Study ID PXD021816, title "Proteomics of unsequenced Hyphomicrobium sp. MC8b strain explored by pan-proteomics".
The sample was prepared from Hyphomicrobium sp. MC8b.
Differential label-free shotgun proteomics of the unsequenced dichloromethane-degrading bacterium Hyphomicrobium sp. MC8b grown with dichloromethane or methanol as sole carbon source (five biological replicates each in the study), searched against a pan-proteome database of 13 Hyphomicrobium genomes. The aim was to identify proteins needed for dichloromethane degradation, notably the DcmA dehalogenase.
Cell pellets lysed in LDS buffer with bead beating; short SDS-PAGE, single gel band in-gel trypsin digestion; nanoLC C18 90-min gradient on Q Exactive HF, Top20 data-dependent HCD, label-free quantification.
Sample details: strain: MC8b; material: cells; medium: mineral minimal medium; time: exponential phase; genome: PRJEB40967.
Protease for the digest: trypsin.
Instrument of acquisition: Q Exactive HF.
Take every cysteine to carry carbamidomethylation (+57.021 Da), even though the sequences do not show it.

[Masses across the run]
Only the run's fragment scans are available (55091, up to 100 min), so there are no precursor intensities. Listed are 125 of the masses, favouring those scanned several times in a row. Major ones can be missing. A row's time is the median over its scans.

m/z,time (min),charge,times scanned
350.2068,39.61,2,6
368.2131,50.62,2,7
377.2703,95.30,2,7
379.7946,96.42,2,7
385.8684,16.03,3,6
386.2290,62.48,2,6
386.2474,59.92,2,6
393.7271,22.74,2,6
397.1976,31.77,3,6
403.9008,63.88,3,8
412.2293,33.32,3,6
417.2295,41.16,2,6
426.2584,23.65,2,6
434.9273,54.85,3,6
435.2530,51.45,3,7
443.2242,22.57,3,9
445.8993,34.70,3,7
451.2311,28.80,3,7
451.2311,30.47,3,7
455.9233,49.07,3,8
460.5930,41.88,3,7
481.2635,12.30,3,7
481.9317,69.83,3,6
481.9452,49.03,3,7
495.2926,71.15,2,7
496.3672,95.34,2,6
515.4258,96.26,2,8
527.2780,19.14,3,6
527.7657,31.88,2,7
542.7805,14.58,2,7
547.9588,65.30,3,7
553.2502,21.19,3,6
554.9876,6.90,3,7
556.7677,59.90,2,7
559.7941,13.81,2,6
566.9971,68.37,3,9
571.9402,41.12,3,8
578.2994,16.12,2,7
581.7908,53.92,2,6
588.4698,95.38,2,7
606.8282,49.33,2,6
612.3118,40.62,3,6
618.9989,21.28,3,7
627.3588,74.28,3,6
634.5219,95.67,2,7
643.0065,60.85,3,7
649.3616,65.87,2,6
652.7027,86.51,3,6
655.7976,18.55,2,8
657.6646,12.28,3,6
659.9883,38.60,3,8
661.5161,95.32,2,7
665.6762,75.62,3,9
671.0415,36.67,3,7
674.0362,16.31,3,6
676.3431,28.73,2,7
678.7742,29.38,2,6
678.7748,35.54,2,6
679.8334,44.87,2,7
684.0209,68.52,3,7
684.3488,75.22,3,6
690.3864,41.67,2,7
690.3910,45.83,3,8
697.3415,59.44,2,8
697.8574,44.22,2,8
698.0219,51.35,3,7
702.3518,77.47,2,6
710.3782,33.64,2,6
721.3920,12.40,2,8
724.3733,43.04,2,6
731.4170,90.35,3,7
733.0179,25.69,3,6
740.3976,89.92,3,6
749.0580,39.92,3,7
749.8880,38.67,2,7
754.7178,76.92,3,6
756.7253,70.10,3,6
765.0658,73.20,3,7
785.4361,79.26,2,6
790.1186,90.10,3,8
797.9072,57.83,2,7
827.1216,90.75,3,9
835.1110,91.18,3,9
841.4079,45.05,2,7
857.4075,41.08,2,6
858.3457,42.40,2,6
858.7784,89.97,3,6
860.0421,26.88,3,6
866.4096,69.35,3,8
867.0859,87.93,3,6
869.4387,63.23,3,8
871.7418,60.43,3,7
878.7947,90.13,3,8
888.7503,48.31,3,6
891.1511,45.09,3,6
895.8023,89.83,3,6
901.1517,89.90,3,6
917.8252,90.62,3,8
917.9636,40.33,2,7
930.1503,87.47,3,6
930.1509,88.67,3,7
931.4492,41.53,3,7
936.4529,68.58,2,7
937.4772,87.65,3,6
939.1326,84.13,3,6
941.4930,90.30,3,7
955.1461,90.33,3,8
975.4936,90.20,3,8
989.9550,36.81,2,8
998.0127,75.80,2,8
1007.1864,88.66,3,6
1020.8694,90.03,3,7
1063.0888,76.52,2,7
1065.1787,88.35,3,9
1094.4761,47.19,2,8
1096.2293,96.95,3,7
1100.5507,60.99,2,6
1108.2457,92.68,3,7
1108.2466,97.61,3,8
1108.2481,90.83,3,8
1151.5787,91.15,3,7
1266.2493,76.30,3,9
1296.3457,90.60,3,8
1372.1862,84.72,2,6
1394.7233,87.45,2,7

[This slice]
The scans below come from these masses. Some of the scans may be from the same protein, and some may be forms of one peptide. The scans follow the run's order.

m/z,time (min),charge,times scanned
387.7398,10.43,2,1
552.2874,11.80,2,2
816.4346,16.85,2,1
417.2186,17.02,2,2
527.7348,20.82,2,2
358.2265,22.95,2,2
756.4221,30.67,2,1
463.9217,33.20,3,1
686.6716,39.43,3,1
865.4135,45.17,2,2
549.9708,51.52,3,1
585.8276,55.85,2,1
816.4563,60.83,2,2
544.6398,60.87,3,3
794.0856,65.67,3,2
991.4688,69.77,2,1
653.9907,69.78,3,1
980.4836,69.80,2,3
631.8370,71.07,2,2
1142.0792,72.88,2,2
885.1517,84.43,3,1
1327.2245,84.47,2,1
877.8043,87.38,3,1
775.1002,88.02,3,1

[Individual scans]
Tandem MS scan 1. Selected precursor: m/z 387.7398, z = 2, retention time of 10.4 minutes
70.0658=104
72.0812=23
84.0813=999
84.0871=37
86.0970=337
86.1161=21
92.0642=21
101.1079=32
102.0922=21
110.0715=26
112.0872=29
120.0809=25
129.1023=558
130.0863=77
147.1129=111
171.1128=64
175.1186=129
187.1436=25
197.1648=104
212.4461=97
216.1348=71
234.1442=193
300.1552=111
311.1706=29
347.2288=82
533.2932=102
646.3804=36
Explained peaks: 84.08 [imm K-NH3]; 129.10 [y1-H2O]; 86.10 [imm L/I]; 234.14 [y2]; 300.16 [int DAL]; 147.11 [y1]; 347.23 [y3]; 130.09 [y1-NH3]; 216.13 [a2]; 646.38 [y6]; 101.11 [a1]
Peptide: KDALLSK, 75%
Source protein: Lipoprotein (HYPDE_25053, N0B9E4, Hyphomicrobium denitrificans), if the peptide is right

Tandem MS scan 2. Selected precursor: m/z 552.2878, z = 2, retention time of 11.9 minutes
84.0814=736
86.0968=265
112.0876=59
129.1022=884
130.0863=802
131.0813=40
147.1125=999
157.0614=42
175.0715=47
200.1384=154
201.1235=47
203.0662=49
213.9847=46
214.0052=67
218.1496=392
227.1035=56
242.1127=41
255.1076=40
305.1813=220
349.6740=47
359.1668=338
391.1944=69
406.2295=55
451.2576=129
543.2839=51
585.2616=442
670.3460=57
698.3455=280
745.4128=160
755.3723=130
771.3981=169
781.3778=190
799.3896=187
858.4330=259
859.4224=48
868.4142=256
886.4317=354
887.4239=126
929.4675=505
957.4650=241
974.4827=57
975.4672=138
Explained peaks: 147.11 [y1]; 129.10 [y1-H2O]; 130.09 [y1-NH3]; 84.08 [imm K-NH3]; 929.47 [a9]; 585.26 [b5]; 218.15 [y2]; 886.43 [b8]; 359.17 [b3]; 698.35 [b6]; 86.10 [imm L/I]; 858.43 [a8]; 868.41 [b8-H2O]; 957.47 [b9]; 305.18 [y3]; 781.38 [b7-H2O]; 799.39 [b7]; 771.40 [a7]; 745.41 [y7]; 200.14 [y2-H2O]; 451.26 [y8++]; 391.19 [b7-H2O++]; 112.09 [imm R-NH3]; 670.35 [a6]; 227.10 [int PE]; 406.23 [y4]; 543.28 [p-H2O++]; 203.07 [b2]; 175.07 [a2]; 201.12 [y2-NH3]; 349.67 [b6++]
Peptide: SDRPELTSAK, 99%
Source protein: Electron transfer flavoprotein subunit alpha (SAMN04488557_3623, A0A1I7NU88, Hyphomicrobium facile)

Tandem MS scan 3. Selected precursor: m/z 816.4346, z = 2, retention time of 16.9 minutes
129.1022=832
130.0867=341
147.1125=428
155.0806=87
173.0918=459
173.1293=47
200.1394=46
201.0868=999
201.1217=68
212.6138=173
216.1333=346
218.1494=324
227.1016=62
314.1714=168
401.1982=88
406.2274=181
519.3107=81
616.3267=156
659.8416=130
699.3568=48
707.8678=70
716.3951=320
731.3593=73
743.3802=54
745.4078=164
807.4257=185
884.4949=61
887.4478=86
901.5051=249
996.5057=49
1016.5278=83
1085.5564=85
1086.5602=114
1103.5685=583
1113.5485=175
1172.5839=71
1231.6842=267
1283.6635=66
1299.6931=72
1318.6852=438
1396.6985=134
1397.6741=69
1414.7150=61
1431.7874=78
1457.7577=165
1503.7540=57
Against scan 2, this peptide measures about 528.29 Da heavier. The peaks in common include scan 2's y1, y2, y4 and y7. Moved by the same mass: scan 2's b2 to 731.36 (b7 here), b3 to 887.45 (b8 here), b5 to 1113.55 (b10 here), b8 to 1414.72 (b13 here).
Explained peaks: 201.09 [b2]; 129.10 [y1-H2O]; 1103.57 [y10]; 173.09 [a2]; 1318.69 [y12]; 147.11 [y1]; 216.13 [int SK]; 130.09 [y1-NH3]; 218.15 [y2]; 716.40 [y13++]; 1231.68 [y11]; 901.51 [y8]; 807.43 [p-H2O++]; 406.23 [y4]; 1113.55 [b10]; 314.17 [b3]; 745.41 [y7]; 616.33 [b6]; 1396.70 [b13-H2O]; 659.84 [y12++]; 1086.56 [y10-NH3]; 401.20 [b4]; 887.45 [b8]; 1085.56 [y10-H2O]; 1016.53 [y9]; 519.31 [y5]; 1431.79 [y13]; 731.36 [b7]; 707.87 [b13++]; 1397.67 [b13-NH3]; 201.12 [y2-NH3]; 227.10 [int PE]; 1414.72 [b13]; 884.49 [y8-NH3]; 743.38 [b14++]; 699.36 [b13-NH3++]; 200.14 [y2-H2O]
Peptide: AELSKSDRPELTSAK, 99%
Source protein: Electron transfer flavoprotein subunit alpha (SAMN04488557_3623, A0A1I7NU88, Hyphomicrobium facile)

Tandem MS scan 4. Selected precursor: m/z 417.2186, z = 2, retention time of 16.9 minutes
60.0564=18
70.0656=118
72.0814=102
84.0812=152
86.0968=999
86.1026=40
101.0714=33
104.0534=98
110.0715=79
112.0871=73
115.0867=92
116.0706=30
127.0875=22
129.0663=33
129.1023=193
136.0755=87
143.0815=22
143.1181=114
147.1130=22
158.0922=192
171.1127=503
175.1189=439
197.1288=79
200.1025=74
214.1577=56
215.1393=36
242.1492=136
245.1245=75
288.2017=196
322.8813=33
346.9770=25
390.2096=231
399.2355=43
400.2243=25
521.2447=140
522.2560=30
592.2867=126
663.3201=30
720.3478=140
Explained peaks: 86.10 [imm L/I]; 171.11 [b2]; 175.12 [y1]; 390.21 [y4]; 158.09 [y1-NH3]; 521.24 [y5]; 720.35 [y8]; 242.15 [b3]; 592.29 [y6]; 143.12 [a2]; 104.05 [imm M]; 115.09 [int AA-CO]; 245.12 [y2-NH3]; 200.10 [int GAA]; 112.09 [imm R-NH3]; 214.16 [a3]; 129.07 [int GA]; 101.07 [int GA-CO]; 663.32 [y7]; 143.08 [int AA]
Peptide: LGAAMGASR, 99%
Source protein: Electron transfer flavoprotein subunit alpha (SAMN04488557_3623, A0A1I7NU88, Hyphomicrobium facile)

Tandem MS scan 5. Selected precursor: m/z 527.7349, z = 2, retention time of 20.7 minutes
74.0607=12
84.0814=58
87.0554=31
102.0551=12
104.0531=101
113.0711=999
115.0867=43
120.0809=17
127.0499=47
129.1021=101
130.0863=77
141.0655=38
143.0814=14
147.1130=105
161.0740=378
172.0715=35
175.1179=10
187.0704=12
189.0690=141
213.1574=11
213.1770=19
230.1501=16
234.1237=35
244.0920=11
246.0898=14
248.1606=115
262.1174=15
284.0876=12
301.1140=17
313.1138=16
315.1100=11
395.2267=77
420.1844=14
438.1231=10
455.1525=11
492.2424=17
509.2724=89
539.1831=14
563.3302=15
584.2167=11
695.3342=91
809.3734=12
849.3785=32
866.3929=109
Explained peaks: 161.07 [a2]; 189.07 [b2]; 248.16 [y2]; 866.39 [y8]; 147.11 [y1]; 129.10 [y1-H2O]; 104.05 [imm M]; 695.33 [y6]; 509.27 [y4]; 395.23 [y3]; 130.09 [y1-NH3]; 84.08 [imm K-NH3]; 234.12 [int NF-CO]; 172.07 [int GN]; 849.38 [y8-NH3]; 87.06 [imm N]; 120.08 [imm F]; 301.11 [int NGE]; 492.24 [y4-NH3]; 230.15 [y2-H2O]; 262.12 [int NF]; 246.09 [b3]; 102.06 [imm E]; 74.06 [imm T]; 187.07 [int GE]; 809.37 [y7]; 244.09 [int EN]
Peptide: GMGNGENFTK, 99%
Source protein: Electron transfer flavoprotein subunit alpha (SAMN04488557_3623, A0A1I7NU88, Hyphomicrobium facile)

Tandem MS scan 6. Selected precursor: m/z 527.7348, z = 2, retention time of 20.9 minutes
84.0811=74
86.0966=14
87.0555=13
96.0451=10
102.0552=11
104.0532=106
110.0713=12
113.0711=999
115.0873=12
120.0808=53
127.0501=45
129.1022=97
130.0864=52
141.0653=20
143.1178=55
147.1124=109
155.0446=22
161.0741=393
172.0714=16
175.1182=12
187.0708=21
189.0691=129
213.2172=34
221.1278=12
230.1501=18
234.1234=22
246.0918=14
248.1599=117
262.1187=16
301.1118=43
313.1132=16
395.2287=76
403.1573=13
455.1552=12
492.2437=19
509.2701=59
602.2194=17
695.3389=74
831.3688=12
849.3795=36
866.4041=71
The same precursor as scan 5 and at about the same time. Shared peaks include scan 5's b2, b3, y1, y2, y3, y4, y6 and y8.
Explained peaks: 161.07 [a2]; 189.07 [b2]; 248.16 [y2]; 147.11 [y1]; 104.05 [imm M]; 129.10 [y1-H2O]; 395.23 [y3]; 84.08 [imm K-NH3]; 695.34 [y6]; 866.40 [y8]; 509.27 [y4]; 120.08 [imm F]; 130.09 [y1-NH3]; 301.11 [int NGE]; 849.38 [y8-NH3]; 234.12 [int NF-CO]; 187.07 [int GE]; 492.24 [y4-NH3]; 230.15 [y2-H2O]; 172.07 [int GN]; 262.12 [int NF]; 246.09 [b3]; 87.06 [imm N]; 102.06 [imm E]
Peptide: GMGNGENFTK, 99%
Source protein: Electron transfer flavoprotein subunit alpha (SAMN04488557_3623, A0A1I7NU88, Hyphomicrobium facile)

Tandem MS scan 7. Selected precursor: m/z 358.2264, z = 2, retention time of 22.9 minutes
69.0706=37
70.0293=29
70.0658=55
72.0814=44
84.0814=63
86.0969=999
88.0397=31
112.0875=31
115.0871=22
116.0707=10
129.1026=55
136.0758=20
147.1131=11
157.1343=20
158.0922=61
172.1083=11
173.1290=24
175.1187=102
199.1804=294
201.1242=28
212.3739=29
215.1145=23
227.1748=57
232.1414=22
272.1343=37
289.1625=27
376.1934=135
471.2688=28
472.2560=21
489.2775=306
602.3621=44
Explained peaks: 86.10 [imm L/I]; 489.28 [y5]; 199.18 [a2]; 376.19 [y4]; 175.12 [y1]; 158.09 [y1-NH3]; 227.17 [b2]; 602.36 [y6]; 272.13 [y3-NH3]; 112.09 [imm R-NH3]; 471.27 [y5-H2O]; 201.12 [int IS]; 289.16 [y3]; 173.13 [int IS-CO]; 215.11 [y2-NH3]; 232.14 [y2]; 472.26 [y5-NH3]
Peptide: IIISGGR, 99%
Source protein: Electron transfer flavoprotein subunit alpha (SAMN04488557_3623, A0A1I7NU88, Hyphomicrobium facile)

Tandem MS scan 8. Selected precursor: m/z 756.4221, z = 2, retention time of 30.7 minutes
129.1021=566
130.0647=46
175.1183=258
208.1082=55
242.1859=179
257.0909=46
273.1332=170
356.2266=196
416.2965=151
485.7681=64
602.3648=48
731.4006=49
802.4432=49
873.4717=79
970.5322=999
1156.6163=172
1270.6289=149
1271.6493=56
Explained peaks: 970.53 [y9]; 175.12 [y1]; 356.23 [b3]; 242.19 [b2]; 1156.62 [y10]; 416.30 [y3]; 1270.63 [y11]; 873.47 [y8]; 485.77 [y9++]; 802.44 [y7]; 731.40 [y6]; 602.36 [y5]
Peptide: LKNWPAAEADLKR, 99%
Source protein: Tetratricopeptide repeat-containing protein (SAMN04488557_2848, A0A1I7NQG7, Hyphomicrobium facile)

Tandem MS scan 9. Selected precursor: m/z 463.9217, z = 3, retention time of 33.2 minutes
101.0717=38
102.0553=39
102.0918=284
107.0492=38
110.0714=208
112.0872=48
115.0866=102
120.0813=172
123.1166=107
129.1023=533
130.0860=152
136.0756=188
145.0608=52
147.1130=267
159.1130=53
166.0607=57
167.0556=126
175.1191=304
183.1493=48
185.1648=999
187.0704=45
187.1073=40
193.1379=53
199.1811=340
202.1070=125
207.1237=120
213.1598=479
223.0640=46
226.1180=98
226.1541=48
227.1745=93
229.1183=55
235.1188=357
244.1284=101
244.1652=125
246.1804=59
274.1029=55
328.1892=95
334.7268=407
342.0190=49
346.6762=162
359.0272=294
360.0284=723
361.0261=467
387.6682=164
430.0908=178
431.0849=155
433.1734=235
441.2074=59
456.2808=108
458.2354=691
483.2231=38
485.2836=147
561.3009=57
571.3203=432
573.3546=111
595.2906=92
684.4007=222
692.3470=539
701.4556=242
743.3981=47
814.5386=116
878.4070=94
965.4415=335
Explained peaks: 185.16 [a2]; 458.24 [y4]; 692.35 [y6]; 213.16 [b2]; 965.44 [y9]; 175.12 [y1]; 110.07 [imm H]; 346.68 [y6++]; 244.13 [int VSG]; 226.12 [int VSG-H2O]; 878.41 [y8]; 595.29 [y5]; 441.21 [y4-NH3]; 274.10 [int SGE]; 112.09 [imm R-NH3]; 102.06 [imm E]; 483.22 [y9++]
Peptide: VLLVSGEPHPGER, 99%
Source protein: Glutamine amidotransferase (SAMN04488557_0911, A0A1I7N061, Hyphomicrobium facile)

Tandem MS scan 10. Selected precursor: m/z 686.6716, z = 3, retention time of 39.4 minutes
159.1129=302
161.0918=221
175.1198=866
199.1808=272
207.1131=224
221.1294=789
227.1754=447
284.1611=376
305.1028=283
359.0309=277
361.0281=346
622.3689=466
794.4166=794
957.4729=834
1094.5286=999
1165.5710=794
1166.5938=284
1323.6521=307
Explained peaks: 1094.53 [y9]; 175.12 [y1]; 957.47 [y8]; 794.42 [y7]; 1165.57 [y10]; 622.37 [y5]; 284.16 [b3-H2O]; 1323.65 [y12]; 161.09 [a2]
Peptide: TSLAYAQSAAHYGDFKTAR, 90%
Source protein: Tetratricopeptide repeat-containing protein (SAMN04488557_2848, A0A1I7NQG7, Hyphomicrobium facile)

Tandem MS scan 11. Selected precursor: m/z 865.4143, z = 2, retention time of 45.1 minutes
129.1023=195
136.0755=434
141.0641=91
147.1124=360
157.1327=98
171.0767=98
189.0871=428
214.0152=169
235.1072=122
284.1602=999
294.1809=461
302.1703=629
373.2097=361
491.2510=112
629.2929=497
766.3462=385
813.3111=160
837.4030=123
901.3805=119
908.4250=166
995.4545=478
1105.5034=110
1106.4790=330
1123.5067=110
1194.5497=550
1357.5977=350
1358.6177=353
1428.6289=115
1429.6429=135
Compared with scan 10, this peptide measures about 328.18 Da lighter. Shifted by that mass: scan 10's y8 to 629.29 (y5 here), y9 to 766.35 (y6 here), y12 to 995.45 (y9 here).
Explained peaks: 284.16 [b3-H2O]; 302.17 [b3]; 1194.55 [y11]; 629.29 [y5]; 995.45 [y9]; 294.18 [y2]; 136.08 [imm Y]; 189.09 [b2]; 766.35 [y6]; 373.21 [b4]; 147.11 [y1]; 1357.60 [y12]; 1106.48 [y10-NH3]; 129.10 [y1-H2O]; 908.43 [y8]; 1429.64 [y13 13C]; 235.11 [int AY]; 1428.63 [y13]; 1105.50 [y10-H2O]; 1123.51 [y10]; 171.08 [b2-H2O]
Peptide: TSLAYAQSAAHYGDFK, 99%
Source protein: Tetratricopeptide repeat-containing protein (SAMN04488557_2848, A0A1I7NQG7, Hyphomicrobium facile)

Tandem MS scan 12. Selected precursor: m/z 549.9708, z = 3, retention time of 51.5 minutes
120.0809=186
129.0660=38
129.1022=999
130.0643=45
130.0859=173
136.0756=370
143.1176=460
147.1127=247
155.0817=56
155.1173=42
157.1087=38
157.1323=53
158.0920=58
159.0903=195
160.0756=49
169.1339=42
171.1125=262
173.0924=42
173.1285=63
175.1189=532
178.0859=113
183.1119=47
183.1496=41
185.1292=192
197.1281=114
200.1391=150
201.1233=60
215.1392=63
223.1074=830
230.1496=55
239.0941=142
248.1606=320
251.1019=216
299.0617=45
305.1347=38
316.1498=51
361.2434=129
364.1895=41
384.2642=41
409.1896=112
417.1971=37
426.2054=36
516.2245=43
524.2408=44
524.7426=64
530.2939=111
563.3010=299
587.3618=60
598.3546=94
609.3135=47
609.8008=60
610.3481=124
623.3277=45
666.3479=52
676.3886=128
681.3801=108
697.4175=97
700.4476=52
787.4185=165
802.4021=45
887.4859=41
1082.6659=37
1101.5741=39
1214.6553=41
Explained peaks: 129.10 [y1-H2O]; 143.12 [a2]; 248.16 [y2]; 563.30 [y5]; 171.11 [b2]; 147.11 [y1]; 130.09 [y1-NH3]; 787.42 [y7-NH3]; 361.24 [y3]; 676.39 [y6]; 697.42 [b7]; 598.35 [b6]; 230.15 [y2-H2O]; 316.15 [int ISD]; 887.49 [y8-CH4SO]; 1214.66 [y11-CH4SO]; 1101.57 [y10-CH4SO]; 417.20 [int SDIT]
Peptide: VAAKLDVM[Oxidation]QISDITK, 99%
Source protein: Electron transfer flavoprotein subunit alpha (SAMN04488557_3623, A0A1I7NU88, Hyphomicrobium facile)

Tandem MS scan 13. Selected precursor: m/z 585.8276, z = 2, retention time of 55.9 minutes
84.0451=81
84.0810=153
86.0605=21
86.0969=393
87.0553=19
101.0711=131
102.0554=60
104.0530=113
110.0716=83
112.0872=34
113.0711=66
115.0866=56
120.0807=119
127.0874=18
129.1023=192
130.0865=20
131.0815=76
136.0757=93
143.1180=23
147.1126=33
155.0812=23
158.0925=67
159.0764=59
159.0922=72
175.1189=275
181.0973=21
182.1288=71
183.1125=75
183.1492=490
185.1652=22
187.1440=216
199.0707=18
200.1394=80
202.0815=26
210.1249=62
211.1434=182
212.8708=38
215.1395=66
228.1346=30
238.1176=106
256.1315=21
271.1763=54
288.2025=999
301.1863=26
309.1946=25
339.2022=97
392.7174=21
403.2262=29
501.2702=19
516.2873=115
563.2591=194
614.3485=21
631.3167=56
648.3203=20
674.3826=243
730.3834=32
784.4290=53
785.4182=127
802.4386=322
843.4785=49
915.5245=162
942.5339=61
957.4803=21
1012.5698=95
Explained peaks: 288.20 [y2]; 183.15 [int PL-CO]; 86.10 [imm L/I]; 802.44 [y7]; 175.12 [y1]; 674.38 [y6]; 211.14 [int PL]; 915.52 [y8]; 101.07 [imm Q]; 785.42 [y7-NH3]; 238.12 [b3-H2O]; 339.20 [int PLQ]; 1012.57 [y9]; 84.05 [imm Q-NH3]; 131.08 [a2]; 158.09 [y1-NH3]; 159.08 [b2]; 271.18 [y2-NH3]; 784.43 [y7-H2O]; 112.09 [imm R-NH3]; 228.13 [a3]; 403.23 [y3]; 392.72 [y7-H2O++]; 256.13 [b3]
Peptide: GTPLQSAIDIR, 99%
Source protein: Tetratricopeptide repeat-containing protein (SAMN04488557_2848, A0A1I7NQG7, Hyphomicrobium facile)

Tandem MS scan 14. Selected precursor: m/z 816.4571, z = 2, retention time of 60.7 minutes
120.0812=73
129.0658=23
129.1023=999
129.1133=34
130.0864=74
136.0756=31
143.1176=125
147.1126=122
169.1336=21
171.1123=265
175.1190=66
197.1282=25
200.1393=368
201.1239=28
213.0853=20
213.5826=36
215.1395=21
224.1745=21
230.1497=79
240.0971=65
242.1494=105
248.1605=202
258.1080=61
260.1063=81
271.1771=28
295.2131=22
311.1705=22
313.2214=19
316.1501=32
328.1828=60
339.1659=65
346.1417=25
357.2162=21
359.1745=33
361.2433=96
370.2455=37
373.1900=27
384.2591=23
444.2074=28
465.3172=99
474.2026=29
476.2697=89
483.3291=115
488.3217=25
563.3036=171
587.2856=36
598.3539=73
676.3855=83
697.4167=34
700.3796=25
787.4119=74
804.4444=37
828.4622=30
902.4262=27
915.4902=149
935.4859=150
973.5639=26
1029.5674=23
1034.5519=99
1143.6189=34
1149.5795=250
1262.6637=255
Compared with scan 12, this peptide measures about 15.99 Da lighter. Recurring here: that scan's b2, b6, b7, y1, y2, y3, y5 and y6.
Explained peaks: 129.10 [y1-H2O]; 200.14 [int AK]; 171.11 [b2]; 1262.66 [y11]; 1149.58 [y10]; 248.16 [y2]; 563.30 [y5]; 935.49 [y8]; 143.12 [a2]; 147.11 [y1]; 483.33 [b5]; 242.15 [b3]; 465.32 [b5-H2O]; 1034.55 [y9]; 361.24 [y3]; 476.27 [y4]; 676.39 [y6]; 260.11 [int MQ]; 230.15 [y2-H2O]; 130.09 [y1-NH3]; 787.41 [y7-NH3]; 598.35 [b6]; 804.44 [y7]; 370.25 [b4]; 697.42 [b7]; 359.17 [int VMQ]; 316.15 [int ISD]; 828.46 [b8]; 474.20 [int DVMQ]; 444.21 [int QISD]; 271.18 [int AAK]; 201.12 [int IS]; 373.19 [int MQI]; 197.13 [int IT-H2O]; 346.14 [int DVM]; 384.26 [int AAKL]; 215.14 [int IT]; 313.22 [int AKL]
Peptide: VAAKLDVMQISDITK, 99%
Source protein: Electron transfer flavoprotein subunit alpha (SAMN04488557_3623, A0A1I7NU88, Hyphomicrobium facile)

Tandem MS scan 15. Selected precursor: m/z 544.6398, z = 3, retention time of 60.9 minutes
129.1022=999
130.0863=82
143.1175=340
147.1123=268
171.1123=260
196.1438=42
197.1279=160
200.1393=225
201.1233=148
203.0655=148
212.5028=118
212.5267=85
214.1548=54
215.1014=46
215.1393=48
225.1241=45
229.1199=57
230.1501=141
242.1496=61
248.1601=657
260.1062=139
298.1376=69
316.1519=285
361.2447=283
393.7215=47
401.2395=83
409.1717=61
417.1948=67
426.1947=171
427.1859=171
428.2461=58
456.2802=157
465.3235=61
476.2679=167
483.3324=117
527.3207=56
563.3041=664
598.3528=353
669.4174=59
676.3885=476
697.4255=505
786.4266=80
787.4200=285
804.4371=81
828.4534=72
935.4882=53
Same neutral mass as scan 14, in a different charge state and at about the same time. Recurring here: scan 14's y1, y2, y3, y4, y5, y6, y7 and y8.
Explained peaks: 129.10 [y1-H2O]; 563.30 [y5]; 248.16 [y2]; 697.43 [b7]; 676.39 [y6]; 598.35 [b6]; 143.12 [a2]; 787.42 [y7-NH3]; 316.15 [int ISD]; 361.24 [y3]; 147.11 [y1]; 171.11 [b2]; 200.14 [int AK]; 476.27 [y4]; 197.13 [int IT-H2O]; 456.28 [int KLDV]; 201.12 [int IS]; 203.07 [int SD]; 230.15 [y2-H2O]; 260.11 [int MQ]; 483.33 [b5]; 130.09 [y1-NH3]; 804.44 [y7]; 786.43 [y7-H2O]; 828.45 [b8]; 298.14 [int ISD-H2O]; 417.19 [int SDIT]; 242.15 [b3]; 465.32 [b5-H2O]; 229.12 [int LD]; 214.15 [a3]; 935.49 [y8]; 215.14 [int IT]; 393.72 [y7-H2O++]; 215.10 [int DV]
Peptide: VAAKLDVMQISDITK, 99%
Source protein: Electron transfer flavoprotein subunit alpha (SAMN04488557_3623, A0A1I7NU88, Hyphomicrobium facile)

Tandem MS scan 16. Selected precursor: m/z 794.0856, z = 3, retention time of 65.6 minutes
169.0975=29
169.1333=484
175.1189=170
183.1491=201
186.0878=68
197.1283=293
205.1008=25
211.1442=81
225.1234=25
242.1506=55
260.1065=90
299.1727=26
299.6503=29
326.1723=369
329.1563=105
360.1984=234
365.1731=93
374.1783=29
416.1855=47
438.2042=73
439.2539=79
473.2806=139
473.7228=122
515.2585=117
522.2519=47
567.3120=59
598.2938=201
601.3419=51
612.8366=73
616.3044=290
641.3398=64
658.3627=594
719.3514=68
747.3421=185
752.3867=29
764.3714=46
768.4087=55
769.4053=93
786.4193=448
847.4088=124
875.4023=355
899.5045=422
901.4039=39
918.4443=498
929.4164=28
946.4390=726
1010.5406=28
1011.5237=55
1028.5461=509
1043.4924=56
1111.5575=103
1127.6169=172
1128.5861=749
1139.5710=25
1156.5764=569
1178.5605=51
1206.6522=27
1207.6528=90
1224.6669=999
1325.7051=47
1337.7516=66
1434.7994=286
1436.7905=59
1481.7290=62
Explained peaks: 1224.67 [y11]; 1128.59 [a11]; 946.44 [b9]; 658.36 [y6]; 1156.58 [b11]; 1028.55 [y9]; 918.44 [a9]; 169.13 [int PV-CO]; 786.42 [y7]; 899.50 [y8]; 326.17 [int PVE]; 875.40 [b8]; 197.13 [int PV]; 616.30 [b6]; 1434.80 [y13]; 360.20 [y3]; 598.29 [b6-H2O]; 183.15 [int PL-CO]; 747.34 [b7]; 1127.62 [y10]; 175.12 [y1]; 473.28 [y4]; 847.41 [a8]; 473.72 [b9++]; 515.26 [b5]; 329.16 [b3]; 365.17 [b7-H2O++]; 260.11 [int MQ]; 211.14 [int PL]; 439.25 [int LPVE]; 438.20 [b8++]; 612.84 [y11++]; 186.09 [int QG]; 719.35 [a7]; 1337.75 [y12]; 641.34 [y6-NH3]; 1481.73 [b14]; 567.31 [int PVELQ]; 1043.49 [b10]; 242.15 [int LQ]; 1011.52 [y9-NH3]; 601.34 [y5]; 416.19 [b4]; 522.25 [b10++]; 374.18 [b7++]; 299.65 [b6-H2O++]; 169.10 [int AP]; 1010.54 [y9-H2O]; 929.42 [b9-NH3]; 1206.65 [y11-H2O]; 299.17 [int LQG]
Peptide: RGDSVTMQAPLPVELQGQIGQR, 99%
Source protein: Anti-sigma factor NepR domain-containing protein (SAMN04488557_0524, A0A1I7MW34, Hyphomicrobium facile)

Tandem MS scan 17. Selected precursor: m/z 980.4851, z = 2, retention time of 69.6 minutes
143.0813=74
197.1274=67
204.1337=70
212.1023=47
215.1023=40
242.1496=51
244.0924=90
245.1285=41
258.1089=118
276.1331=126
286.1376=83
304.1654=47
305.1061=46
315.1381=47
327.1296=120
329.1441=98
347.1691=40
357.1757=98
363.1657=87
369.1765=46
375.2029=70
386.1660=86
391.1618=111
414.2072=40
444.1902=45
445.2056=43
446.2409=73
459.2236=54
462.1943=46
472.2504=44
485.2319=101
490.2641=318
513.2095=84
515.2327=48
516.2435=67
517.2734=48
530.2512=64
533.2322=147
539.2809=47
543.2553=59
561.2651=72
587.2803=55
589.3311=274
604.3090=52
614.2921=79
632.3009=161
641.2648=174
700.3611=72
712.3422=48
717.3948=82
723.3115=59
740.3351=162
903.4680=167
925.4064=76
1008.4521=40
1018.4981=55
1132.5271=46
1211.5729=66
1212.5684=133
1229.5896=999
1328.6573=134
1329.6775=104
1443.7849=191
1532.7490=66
Explained peaks: 1229.59 [y11]; 490.26 [y5]; 589.33 [y6]; 641.26 [int PNDWQ]; 903.47 [y8]; 740.34 [int PNDWQV]; 632.30 [b7]; 1328.66 [y12]; 1212.57 [y11-NH3]; 276.13 [int AGF]; 327.13 [int PND]; 391.16 [int DAGF]; 485.23 [b6]; 357.18 [b4]; 244.09 [int DAG]; 513.21 [int PNDW]; 286.14 [int AVD]; 717.39 [y7]; 614.29 [b7-H2O]; 143.08 [b2]; 700.36 [y7-NH3]; 375.20 [int AGFV]; 204.13 [y2]; 197.13 [int VP]; 1211.57 [y11-H2O]; 1532.75 [y14]; 1018.50 [y9]; 604.31 [a7]; 242.15 [b3]; 212.10 [int PN]; 304.17 [int GFV]; 1132.53 [y10]; 472.25 [y5-H2O]; 215.10 [int VD]
Peptide: AAVDAGFVPNDWQVGQTGK, 99%
Source protein: Electron transfer flavoprotein subunit alpha (SAMN04488557_3623, A0A1I7NU88, Hyphomicrobium facile)

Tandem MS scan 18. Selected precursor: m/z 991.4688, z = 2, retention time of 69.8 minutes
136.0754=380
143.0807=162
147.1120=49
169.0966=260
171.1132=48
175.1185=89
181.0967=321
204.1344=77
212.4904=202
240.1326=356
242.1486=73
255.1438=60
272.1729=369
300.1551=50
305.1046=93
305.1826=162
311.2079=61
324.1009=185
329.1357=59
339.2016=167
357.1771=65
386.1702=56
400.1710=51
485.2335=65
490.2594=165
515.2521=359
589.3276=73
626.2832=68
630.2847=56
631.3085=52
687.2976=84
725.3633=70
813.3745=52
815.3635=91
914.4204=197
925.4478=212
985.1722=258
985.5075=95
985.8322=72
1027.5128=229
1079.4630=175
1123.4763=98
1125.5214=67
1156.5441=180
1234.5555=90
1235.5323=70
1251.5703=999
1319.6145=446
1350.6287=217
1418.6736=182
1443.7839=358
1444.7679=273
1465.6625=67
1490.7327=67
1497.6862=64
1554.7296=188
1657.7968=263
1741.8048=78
Against scan 17, this peptide measures about 21.97 Da heavier. Recurring here: scan 17's b2, b3, b4, b6, y2, y5 and y6. Moved by the same mass: scan 17's y11 to 1251.57, y12 to 1350.63, y14 to 1554.73.
Explained peaks: 1251.57 [y11]; 1350.63 [y12]; 925.45 [b10-NH3]; 1554.73 [y14]; 1079.46 [b11]; 490.26 [y5]; 305.18 [y3]; 143.08 [b2]; 1234.56 [y11-NH3]; 204.13 [y2]; 242.15 [b3]; 589.33 [y6]; 626.28 [y11++]; 357.18 [b4]; 485.23 [b6]; 1497.69 [y13]; 813.37 [y15++]; 147.11 [y1]
Peptide: AAVDAGFVPNDWQVGQTGK with a sodium ion in place of a proton (+21.982 Da); the site is not settled, 90%
Source protein: Electron transfer flavoprotein subunit alpha (SAMN04488557_3623, A0A1I7NU88, Hyphomicrobium facile)

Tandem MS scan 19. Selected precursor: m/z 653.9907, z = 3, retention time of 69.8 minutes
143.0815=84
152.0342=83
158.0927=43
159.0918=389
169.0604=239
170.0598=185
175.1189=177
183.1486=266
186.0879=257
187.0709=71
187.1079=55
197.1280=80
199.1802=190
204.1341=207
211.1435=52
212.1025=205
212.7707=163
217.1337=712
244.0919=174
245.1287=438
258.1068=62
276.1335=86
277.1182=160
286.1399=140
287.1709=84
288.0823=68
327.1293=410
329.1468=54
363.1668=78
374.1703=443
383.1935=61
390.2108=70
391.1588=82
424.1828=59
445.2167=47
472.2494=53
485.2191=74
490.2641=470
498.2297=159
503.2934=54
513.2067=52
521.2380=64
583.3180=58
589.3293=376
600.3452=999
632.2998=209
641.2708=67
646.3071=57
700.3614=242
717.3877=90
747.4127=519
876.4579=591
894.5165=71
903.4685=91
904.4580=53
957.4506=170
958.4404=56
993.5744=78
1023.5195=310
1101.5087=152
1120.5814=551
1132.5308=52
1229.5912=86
The same neutral mass as scan 17, at another charge and at about the same time. The peaks in common include scan 17's b7, y2, y5, y6, y7, y8, y10 and y11.
Explained peaks: 490.26 [y5]; 327.13 [int PND]; 159.09 [imm W]; 589.33 [y6]; 700.36 [y7-NH3]; 632.30 [b7]; 204.13 [y2]; 244.09 [int DAG]; 286.14 [int AVD]; 903.47 [y8]; 717.39 [y7]; 276.13 [int AGF]; 1229.59 [y11]; 143.08 [b2]; 287.17 [y3-H2O]; 391.16 [int DAGF]; 641.27 [int PNDWQ]; 187.11 [y2-NH3]; 472.25 [y5-H2O]; 1132.53 [y10]; 513.21 [int PNDW]
Peptide: AAVDAGFVPNDWQVGQTGK, 99%
Source protein: Electron transfer flavoprotein subunit alpha (SAMN04488557_3623, A0A1I7NU88, Hyphomicrobium facile)

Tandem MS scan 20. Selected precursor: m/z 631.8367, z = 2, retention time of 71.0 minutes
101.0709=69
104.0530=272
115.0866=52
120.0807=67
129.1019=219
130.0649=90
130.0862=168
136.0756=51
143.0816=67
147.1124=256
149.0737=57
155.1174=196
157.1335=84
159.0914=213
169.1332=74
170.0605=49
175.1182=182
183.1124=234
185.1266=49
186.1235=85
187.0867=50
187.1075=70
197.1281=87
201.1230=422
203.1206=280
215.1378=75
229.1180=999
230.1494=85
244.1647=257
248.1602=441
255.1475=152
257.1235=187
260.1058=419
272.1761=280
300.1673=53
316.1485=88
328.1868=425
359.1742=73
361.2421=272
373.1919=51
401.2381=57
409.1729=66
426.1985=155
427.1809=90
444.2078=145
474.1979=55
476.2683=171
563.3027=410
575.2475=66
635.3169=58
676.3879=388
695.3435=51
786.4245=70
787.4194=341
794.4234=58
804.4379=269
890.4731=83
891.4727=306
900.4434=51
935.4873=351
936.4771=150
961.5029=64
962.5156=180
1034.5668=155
Against scan 15, the neutral mass is about 369.24 Da lighter. Shared peaks include scan 15's y1, y2, y3, y4, y5, y6, y7 and y8. Shifted by that mass: scan 15's b6 to 229.12 (b2 here), b7 to 328.19 (b3 here).
Explained peaks: 229.12 [b2]; 248.16 [y2]; 328.19 [b3]; 201.12 [a2]; 260.11 [int MQ]; 563.30 [y5]; 676.39 [y6]; 935.49 [y8]; 787.42 [y7-NH3]; 104.05 [imm M]; 361.24 [y3]; 804.44 [y7]; 147.11 [y1]; 129.10 [y1-H2O]; 476.27 [y4]; 130.09 [y1-NH3]; 1034.57 [y9]; 444.21 [int QISD]; 316.15 [int ISD]; 197.13 [int IT-H2O]; 230.15 [y2-H2O]; 215.14 [int IT]; 359.17 [int VMQ]; 786.42 [y7-H2O]; 101.07 [imm Q]; 474.20 [int DVMQ]; 373.19 [int MQI]
Peptide: LDVMQISDITK, 99%
Source protein: Electron transfer flavoprotein subunit alpha (SAMN04488557_3623, A0A1I7NU88, Hyphomicrobium facile)

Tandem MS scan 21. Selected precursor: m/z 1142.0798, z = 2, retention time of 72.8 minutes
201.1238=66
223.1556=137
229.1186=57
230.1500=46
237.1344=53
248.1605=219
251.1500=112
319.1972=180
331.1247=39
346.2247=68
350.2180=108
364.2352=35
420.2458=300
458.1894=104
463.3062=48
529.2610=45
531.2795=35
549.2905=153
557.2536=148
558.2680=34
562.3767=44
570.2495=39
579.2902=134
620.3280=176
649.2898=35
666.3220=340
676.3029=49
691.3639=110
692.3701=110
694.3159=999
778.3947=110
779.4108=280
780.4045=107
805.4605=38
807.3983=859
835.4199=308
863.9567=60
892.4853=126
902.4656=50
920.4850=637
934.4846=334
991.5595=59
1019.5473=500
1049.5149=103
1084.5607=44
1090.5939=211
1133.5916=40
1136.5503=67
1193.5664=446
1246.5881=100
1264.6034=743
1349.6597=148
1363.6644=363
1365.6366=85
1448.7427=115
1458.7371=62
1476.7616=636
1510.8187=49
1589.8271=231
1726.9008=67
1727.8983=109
Explained peaks: 694.32 [b7]; 807.40 [b8]; 920.49 [b9]; 1476.76 [b15]; 1019.55 [b10]; 666.32 [a7]; 557.25 [b6]; 892.49 [a9]; 350.22 [int VHI]; 458.19 [b5]; 201.12 [a2]; 1458.74 [b15-H2O]; 991.56 [a10]; 229.12 [b2]; 902.47 [b9-H2O]; 676.30 [b7-H2O]; 463.31 [int VHIL]; 529.26 [a6]; 364.24 [int HIL]
Peptide: DLGGDVHILVVGSDVGSAAETAAK as its M+2 isotope, 35%
Source protein: Electron transfer flavoprotein subunit alpha (SAMN04488557_3623, A0A1I7NU88, Hyphomicrobium facile), if the peptide is right

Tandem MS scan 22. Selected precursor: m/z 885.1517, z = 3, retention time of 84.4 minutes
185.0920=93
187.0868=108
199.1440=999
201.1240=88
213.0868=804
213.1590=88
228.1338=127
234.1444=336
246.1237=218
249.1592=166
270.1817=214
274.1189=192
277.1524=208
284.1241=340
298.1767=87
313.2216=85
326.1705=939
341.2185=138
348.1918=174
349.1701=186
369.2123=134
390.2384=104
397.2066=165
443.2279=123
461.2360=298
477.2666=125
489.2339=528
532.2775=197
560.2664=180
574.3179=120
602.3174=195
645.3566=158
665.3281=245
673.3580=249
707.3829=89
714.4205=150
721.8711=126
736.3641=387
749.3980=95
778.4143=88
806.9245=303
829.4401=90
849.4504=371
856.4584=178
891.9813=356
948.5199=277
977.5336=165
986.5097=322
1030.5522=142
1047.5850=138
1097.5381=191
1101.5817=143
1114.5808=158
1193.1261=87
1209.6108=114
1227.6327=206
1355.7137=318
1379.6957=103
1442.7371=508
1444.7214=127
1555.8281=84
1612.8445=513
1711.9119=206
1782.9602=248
Explained peaks: 199.14 [b2]; 326.17 [int PDL]; 213.09 [int PD]; 489.23 [int PDLY]; 1612.84 [y16]; 1442.74 [y14]; 736.36 [y7]; 849.45 [y8]; 891.98 [y18++]; 284.12 [int APD]; 234.14 [y2]; 986.51 [y9]; 1355.71 [y13]; 806.92 [y16++]; 948.52 [y19++]; 673.36 [int PDLYIA]; 1782.96 [y18]; 665.33 [y6]; 270.18 [b3]; 277.15 [int LY]; 1711.91 [y17]; 602.32 [int PDLYI]; 1097.54 [y10-NH3]; 349.17 [y3]; 856.46 [y17++]; 348.19 [int YIA]; 249.16 [int LY-CO]; 397.21 [int APDL]; 341.22 [int IAVG]; 228.13 [int AVG]; 721.87 [y14++]; 477.27 [y4]; 390.24 [int LYI]; 185.09 [int PD-CO]; 778.41 [y15++]; 201.12 [int IS]; 1555.83 [y15]
Peptide: VVAPDLYIAVGISGAIQHLAGMKDSK, 99%
Source protein: Electron transfer flavoprotein subunit alpha (SAMN04488557_3623, A0A1I7NU88, Hyphomicrobium facile)

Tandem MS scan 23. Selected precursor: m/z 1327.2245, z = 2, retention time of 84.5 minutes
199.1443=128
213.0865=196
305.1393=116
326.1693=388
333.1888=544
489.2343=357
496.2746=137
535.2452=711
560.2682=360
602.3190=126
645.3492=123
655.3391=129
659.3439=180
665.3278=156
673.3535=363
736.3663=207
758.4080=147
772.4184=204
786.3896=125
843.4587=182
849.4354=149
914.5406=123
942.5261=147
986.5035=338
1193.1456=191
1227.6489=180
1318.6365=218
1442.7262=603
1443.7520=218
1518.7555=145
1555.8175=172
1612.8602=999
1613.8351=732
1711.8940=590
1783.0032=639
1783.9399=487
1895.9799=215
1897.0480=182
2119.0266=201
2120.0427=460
Same neutral mass as scan 22, at another charge and at about the same time. The peaks in common include scan 22's y6, y7, y8, y9, y14, y15, y16 and y17.
Explained peaks: 1612.86 [y16]; 1442.73 [y14]; 1711.89 [y17]; 326.17 [int PDL]; 673.35 [int PDLYIA]; 489.23 [int PDLY]; 986.50 [y9]; 736.37 [y7]; 1227.65 [y11]; 1555.82 [y15]; 665.33 [y6]; 849.44 [y8]; 758.41 [b7]; 942.53 [b9]; 199.14 [b2]; 602.32 [int PDLYI]
Peptide: VVAPDLYIAVGISGAIQHLAGMKDSK, 90%
Source protein: Electron transfer flavoprotein subunit alpha (SAMN04488557_3623, A0A1I7NU88, Hyphomicrobium facile)

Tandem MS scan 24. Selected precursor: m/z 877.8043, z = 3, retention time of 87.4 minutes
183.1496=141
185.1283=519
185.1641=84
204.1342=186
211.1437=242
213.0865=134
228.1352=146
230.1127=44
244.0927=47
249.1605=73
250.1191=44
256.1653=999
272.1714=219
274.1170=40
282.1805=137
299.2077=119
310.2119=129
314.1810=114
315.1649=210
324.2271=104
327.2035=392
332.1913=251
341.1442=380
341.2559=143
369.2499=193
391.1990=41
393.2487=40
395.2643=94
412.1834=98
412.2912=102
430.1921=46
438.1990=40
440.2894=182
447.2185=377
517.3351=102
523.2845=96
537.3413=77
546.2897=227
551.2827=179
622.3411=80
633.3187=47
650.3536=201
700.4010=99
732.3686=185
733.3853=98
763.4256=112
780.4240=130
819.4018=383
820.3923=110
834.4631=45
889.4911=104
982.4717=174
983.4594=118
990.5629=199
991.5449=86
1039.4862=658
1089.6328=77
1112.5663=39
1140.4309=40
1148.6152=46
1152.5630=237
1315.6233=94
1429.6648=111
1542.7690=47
Explained peaks: 256.17 [b3]; 1039.49 [y9]; 185.13 [b2]; 327.20 [int VLN]; 819.40 [y7]; 341.14 [int PDQ]; 447.22 [y4]; 332.19 [y3]; 211.14 [int PL]; 1152.56 [y10]; 546.29 [y5]; 315.16 [y3-NH3]; 650.35 [int PDQPLV]; 990.56 [b10]; 369.25 [b4]; 204.13 [y2]; 732.37 [y6]; 440.29 [b5]; 551.28 [int PDQPL]; 982.47 [y8]; 228.14 [int LN]; 341.26 [a4]; 183.15 [int PL-CO]; 282.18 [int LAP]; 213.09 [int PD]; 780.42 [b8]; 310.21 [int PLV]; 314.18 [y3-H2O]; 1429.66 [y12]; 412.29 [a5]; 700.40 [int PLVLNY]; 412.18 [int APDQ]; 1315.62 [y11]; 1089.63 [b11]; 537.34 [b6]; 244.09 [int DQ]; 1542.77 [y13]; 430.19 [y4-NH3]; 391.20 [int LNY]; 438.20 [int PDQP]; 274.12 [int SW]
Peptide: ALALAPDQPLVLNYLGYSWVDQGK, 90%
Source protein: Tetratricopeptide repeat-containing protein (SAMN04488557_2848, A0A1I7NQG7, Hyphomicrobium facile)

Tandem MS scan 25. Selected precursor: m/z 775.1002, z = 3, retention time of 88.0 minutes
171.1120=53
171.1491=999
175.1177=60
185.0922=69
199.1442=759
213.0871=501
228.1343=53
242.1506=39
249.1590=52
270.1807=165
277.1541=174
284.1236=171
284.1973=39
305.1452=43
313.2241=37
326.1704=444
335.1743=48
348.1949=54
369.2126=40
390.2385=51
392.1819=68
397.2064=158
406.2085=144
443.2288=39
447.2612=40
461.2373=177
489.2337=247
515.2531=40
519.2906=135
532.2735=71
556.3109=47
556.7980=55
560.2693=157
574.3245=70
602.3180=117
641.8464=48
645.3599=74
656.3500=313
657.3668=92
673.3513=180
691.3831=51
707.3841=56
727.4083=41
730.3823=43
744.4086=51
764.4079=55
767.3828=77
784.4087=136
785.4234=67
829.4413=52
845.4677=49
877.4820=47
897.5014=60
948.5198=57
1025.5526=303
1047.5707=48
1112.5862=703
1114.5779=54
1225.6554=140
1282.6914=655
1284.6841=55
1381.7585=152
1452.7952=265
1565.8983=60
Relative to scan 22, the neutral mass is about 330.15 Da lighter. Shared peaks include scan 22's b2 and b3. Moved by the same mass: that scan's y6 to 335.17 (y3 here), y7 to 406.21 (y4 here), y8 to 519.29 (y5 here), y9 to 656.35 (y6 here), y13 to 1025.55 (y10 here).
Explained peaks: 171.15 [a2]; 199.14 [b2]; 1112.59 [y11]; 1282.69 [y13]; 213.09 [int PD]; 326.17 [int PDL]; 656.35 [y6]; 1025.55 [y10]; 1452.80 [y15]; 489.23 [int PDLY]; 673.35 [int PDLYIA]; 277.15 [int LY]; 284.12 [int APD]; 270.18 [b3]; 397.21 [int APDL]; 1381.76 [y14]; 406.21 [y4]; 1225.66 [y12]; 784.41 [y7]; 519.29 [y5]; 602.32 [int PDLYI]; 767.38 [y7-NH3]; 185.09 [int PD-CO]; 392.18 [int DLY]; 897.50 [y8]; 1565.90 [y16]; 556.80 [y11++]; 171.11 [int VA]; 228.13 [int AVG]; 249.16 [int LY-CO]; 390.24 [int LYI]; 691.38 [y14++]; 335.17 [y3]; 641.85 [y13++]; 447.26 [int YIAV]; 284.20 [int IAV]; 242.15 [int IQ]
Peptide: VVAPDLYIAVGISGAIQHLAGMK, 99%
Source protein: Electron transfer flavoprotein subunit alpha (SAMN04488557_3623, A0A1I7NU88, Hyphomicrobium facile)

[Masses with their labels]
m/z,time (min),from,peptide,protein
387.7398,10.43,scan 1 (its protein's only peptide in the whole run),KDALLSK (uncertain),"Lipoprotein (N0B9E4), if the peptide is right (rests on one peptide)"
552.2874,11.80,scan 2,SDRPELTSAK,Electron transfer flavoprotein subunit alpha (A0A1I7NU88)
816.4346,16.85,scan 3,AELSKSDRPELTSAK,Electron transfer flavoprotein subunit alpha (A0A1I7NU88)
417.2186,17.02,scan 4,LGAAMGASR,Electron transfer flavoprotein subunit alpha (A0A1I7NU88)
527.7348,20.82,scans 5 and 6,GMGNGENFTK,Electron transfer flavoprotein subunit alpha (A0A1I7NU88)
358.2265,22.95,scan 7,IIISGGR,Electron transfer flavoprotein subunit alpha (A0A1I7NU88)
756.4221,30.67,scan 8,LKNWPAAEADLKR,Tetratricopeptide repeat-containing protein (A0A1I7NQG7)
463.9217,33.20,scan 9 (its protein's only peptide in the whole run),VLLVSGEPHPGER,Glutamine amidotransferase (A0A1I7N061) (rests on one peptide)
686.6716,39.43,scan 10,TSLAYAQSAAHYGDFKTAR,Tetratricopeptide repeat-containing protein (A0A1I7NQG7)
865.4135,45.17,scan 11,TSLAYAQSAAHYGDFK,Tetratricopeptide repeat-containing protein (A0A1I7NQG7)
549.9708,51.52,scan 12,VAAKLDVM[Oxidation]QISDITK,Electron transfer flavoprotein subunit alpha (A0A1I7NU88)
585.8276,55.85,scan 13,GTPLQSAIDIR,Tetratricopeptide repeat-containing protein (A0A1I7NQG7)
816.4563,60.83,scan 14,VAAKLDVMQISDITK,Electron transfer flavoprotein subunit alpha (A0A1I7NU88)
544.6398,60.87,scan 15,VAAKLDVMQISDITK,Electron transfer flavoprotein subunit alpha (A0A1I7NU88)
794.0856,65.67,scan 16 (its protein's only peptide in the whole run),RGDSVTMQAPLPVELQGQIGQR,Anti-sigma factor NepR domain-containing protein (A0A1I7MW34) (rests on one peptide)
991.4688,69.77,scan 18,AAVDAGFVPNDWQVGQTGK + a sodium ion in place of a proton (+21.982 Da) (site open),Electron transfer flavoprotein subunit alpha (A0A1I7NU88)
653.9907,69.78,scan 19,AAVDAGFVPNDWQVGQTGK,Electron transfer flavoprotein subunit alpha (A0A1I7NU88)
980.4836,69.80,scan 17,AAVDAGFVPNDWQVGQTGK,Electron transfer flavoprotein subunit alpha (A0A1I7NU88)
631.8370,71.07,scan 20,LDVMQISDITK,Electron transfer flavoprotein subunit alpha (A0A1I7NU88)
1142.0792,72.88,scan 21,DLGGDVHILVVGSDVGSAAETAAK as its M+2 isotope (only a guess),"Electron transfer flavoprotein subunit alpha (A0A1I7NU88), if the peptide is right"
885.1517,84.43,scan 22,VVAPDLYIAVGISGAIQHLAGMKDSK,Electron transfer flavoprotein subunit alpha (A0A1I7NU88)
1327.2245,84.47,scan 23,VVAPDLYIAVGISGAIQHLAGMKDSK,Electron transfer flavoprotein subunit alpha (A0A1I7NU88)
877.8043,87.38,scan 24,ALALAPDQPLVLNYLGYSWVDQGK,Tetratricopeptide repeat-containing protein (A0A1I7NQG7)
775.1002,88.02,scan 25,VVAPDLYIAVGISGAIQHLAGMK,Electron transfer flavoprotein subunit alpha (A0A1I7NU88)

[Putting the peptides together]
- Scans 2, 3, 4, 5, 6, 7, 12, 14, 15, 17, 18, 19, 20, 22, 23 and 25: 10 peptides of Electron transfer flavoprotein subunit alpha (SAMN04488557_3623, A0A1I7NU88, Hyphomicrobium facile). These scans cover residues 102-116, 180-211 and 220-273 of its 314 residues. Scan 21 may belong here too.
- Scans 8, 10, 11, 13 and 24: 5 peptides of Tetratricopeptide repeat-containing protein (SAMN04488557_2848, A0A1I7NQG7, Hyphomicrobium facile). These scans cover residues 217-235, 341-351 and 431-467 of its 606 residues.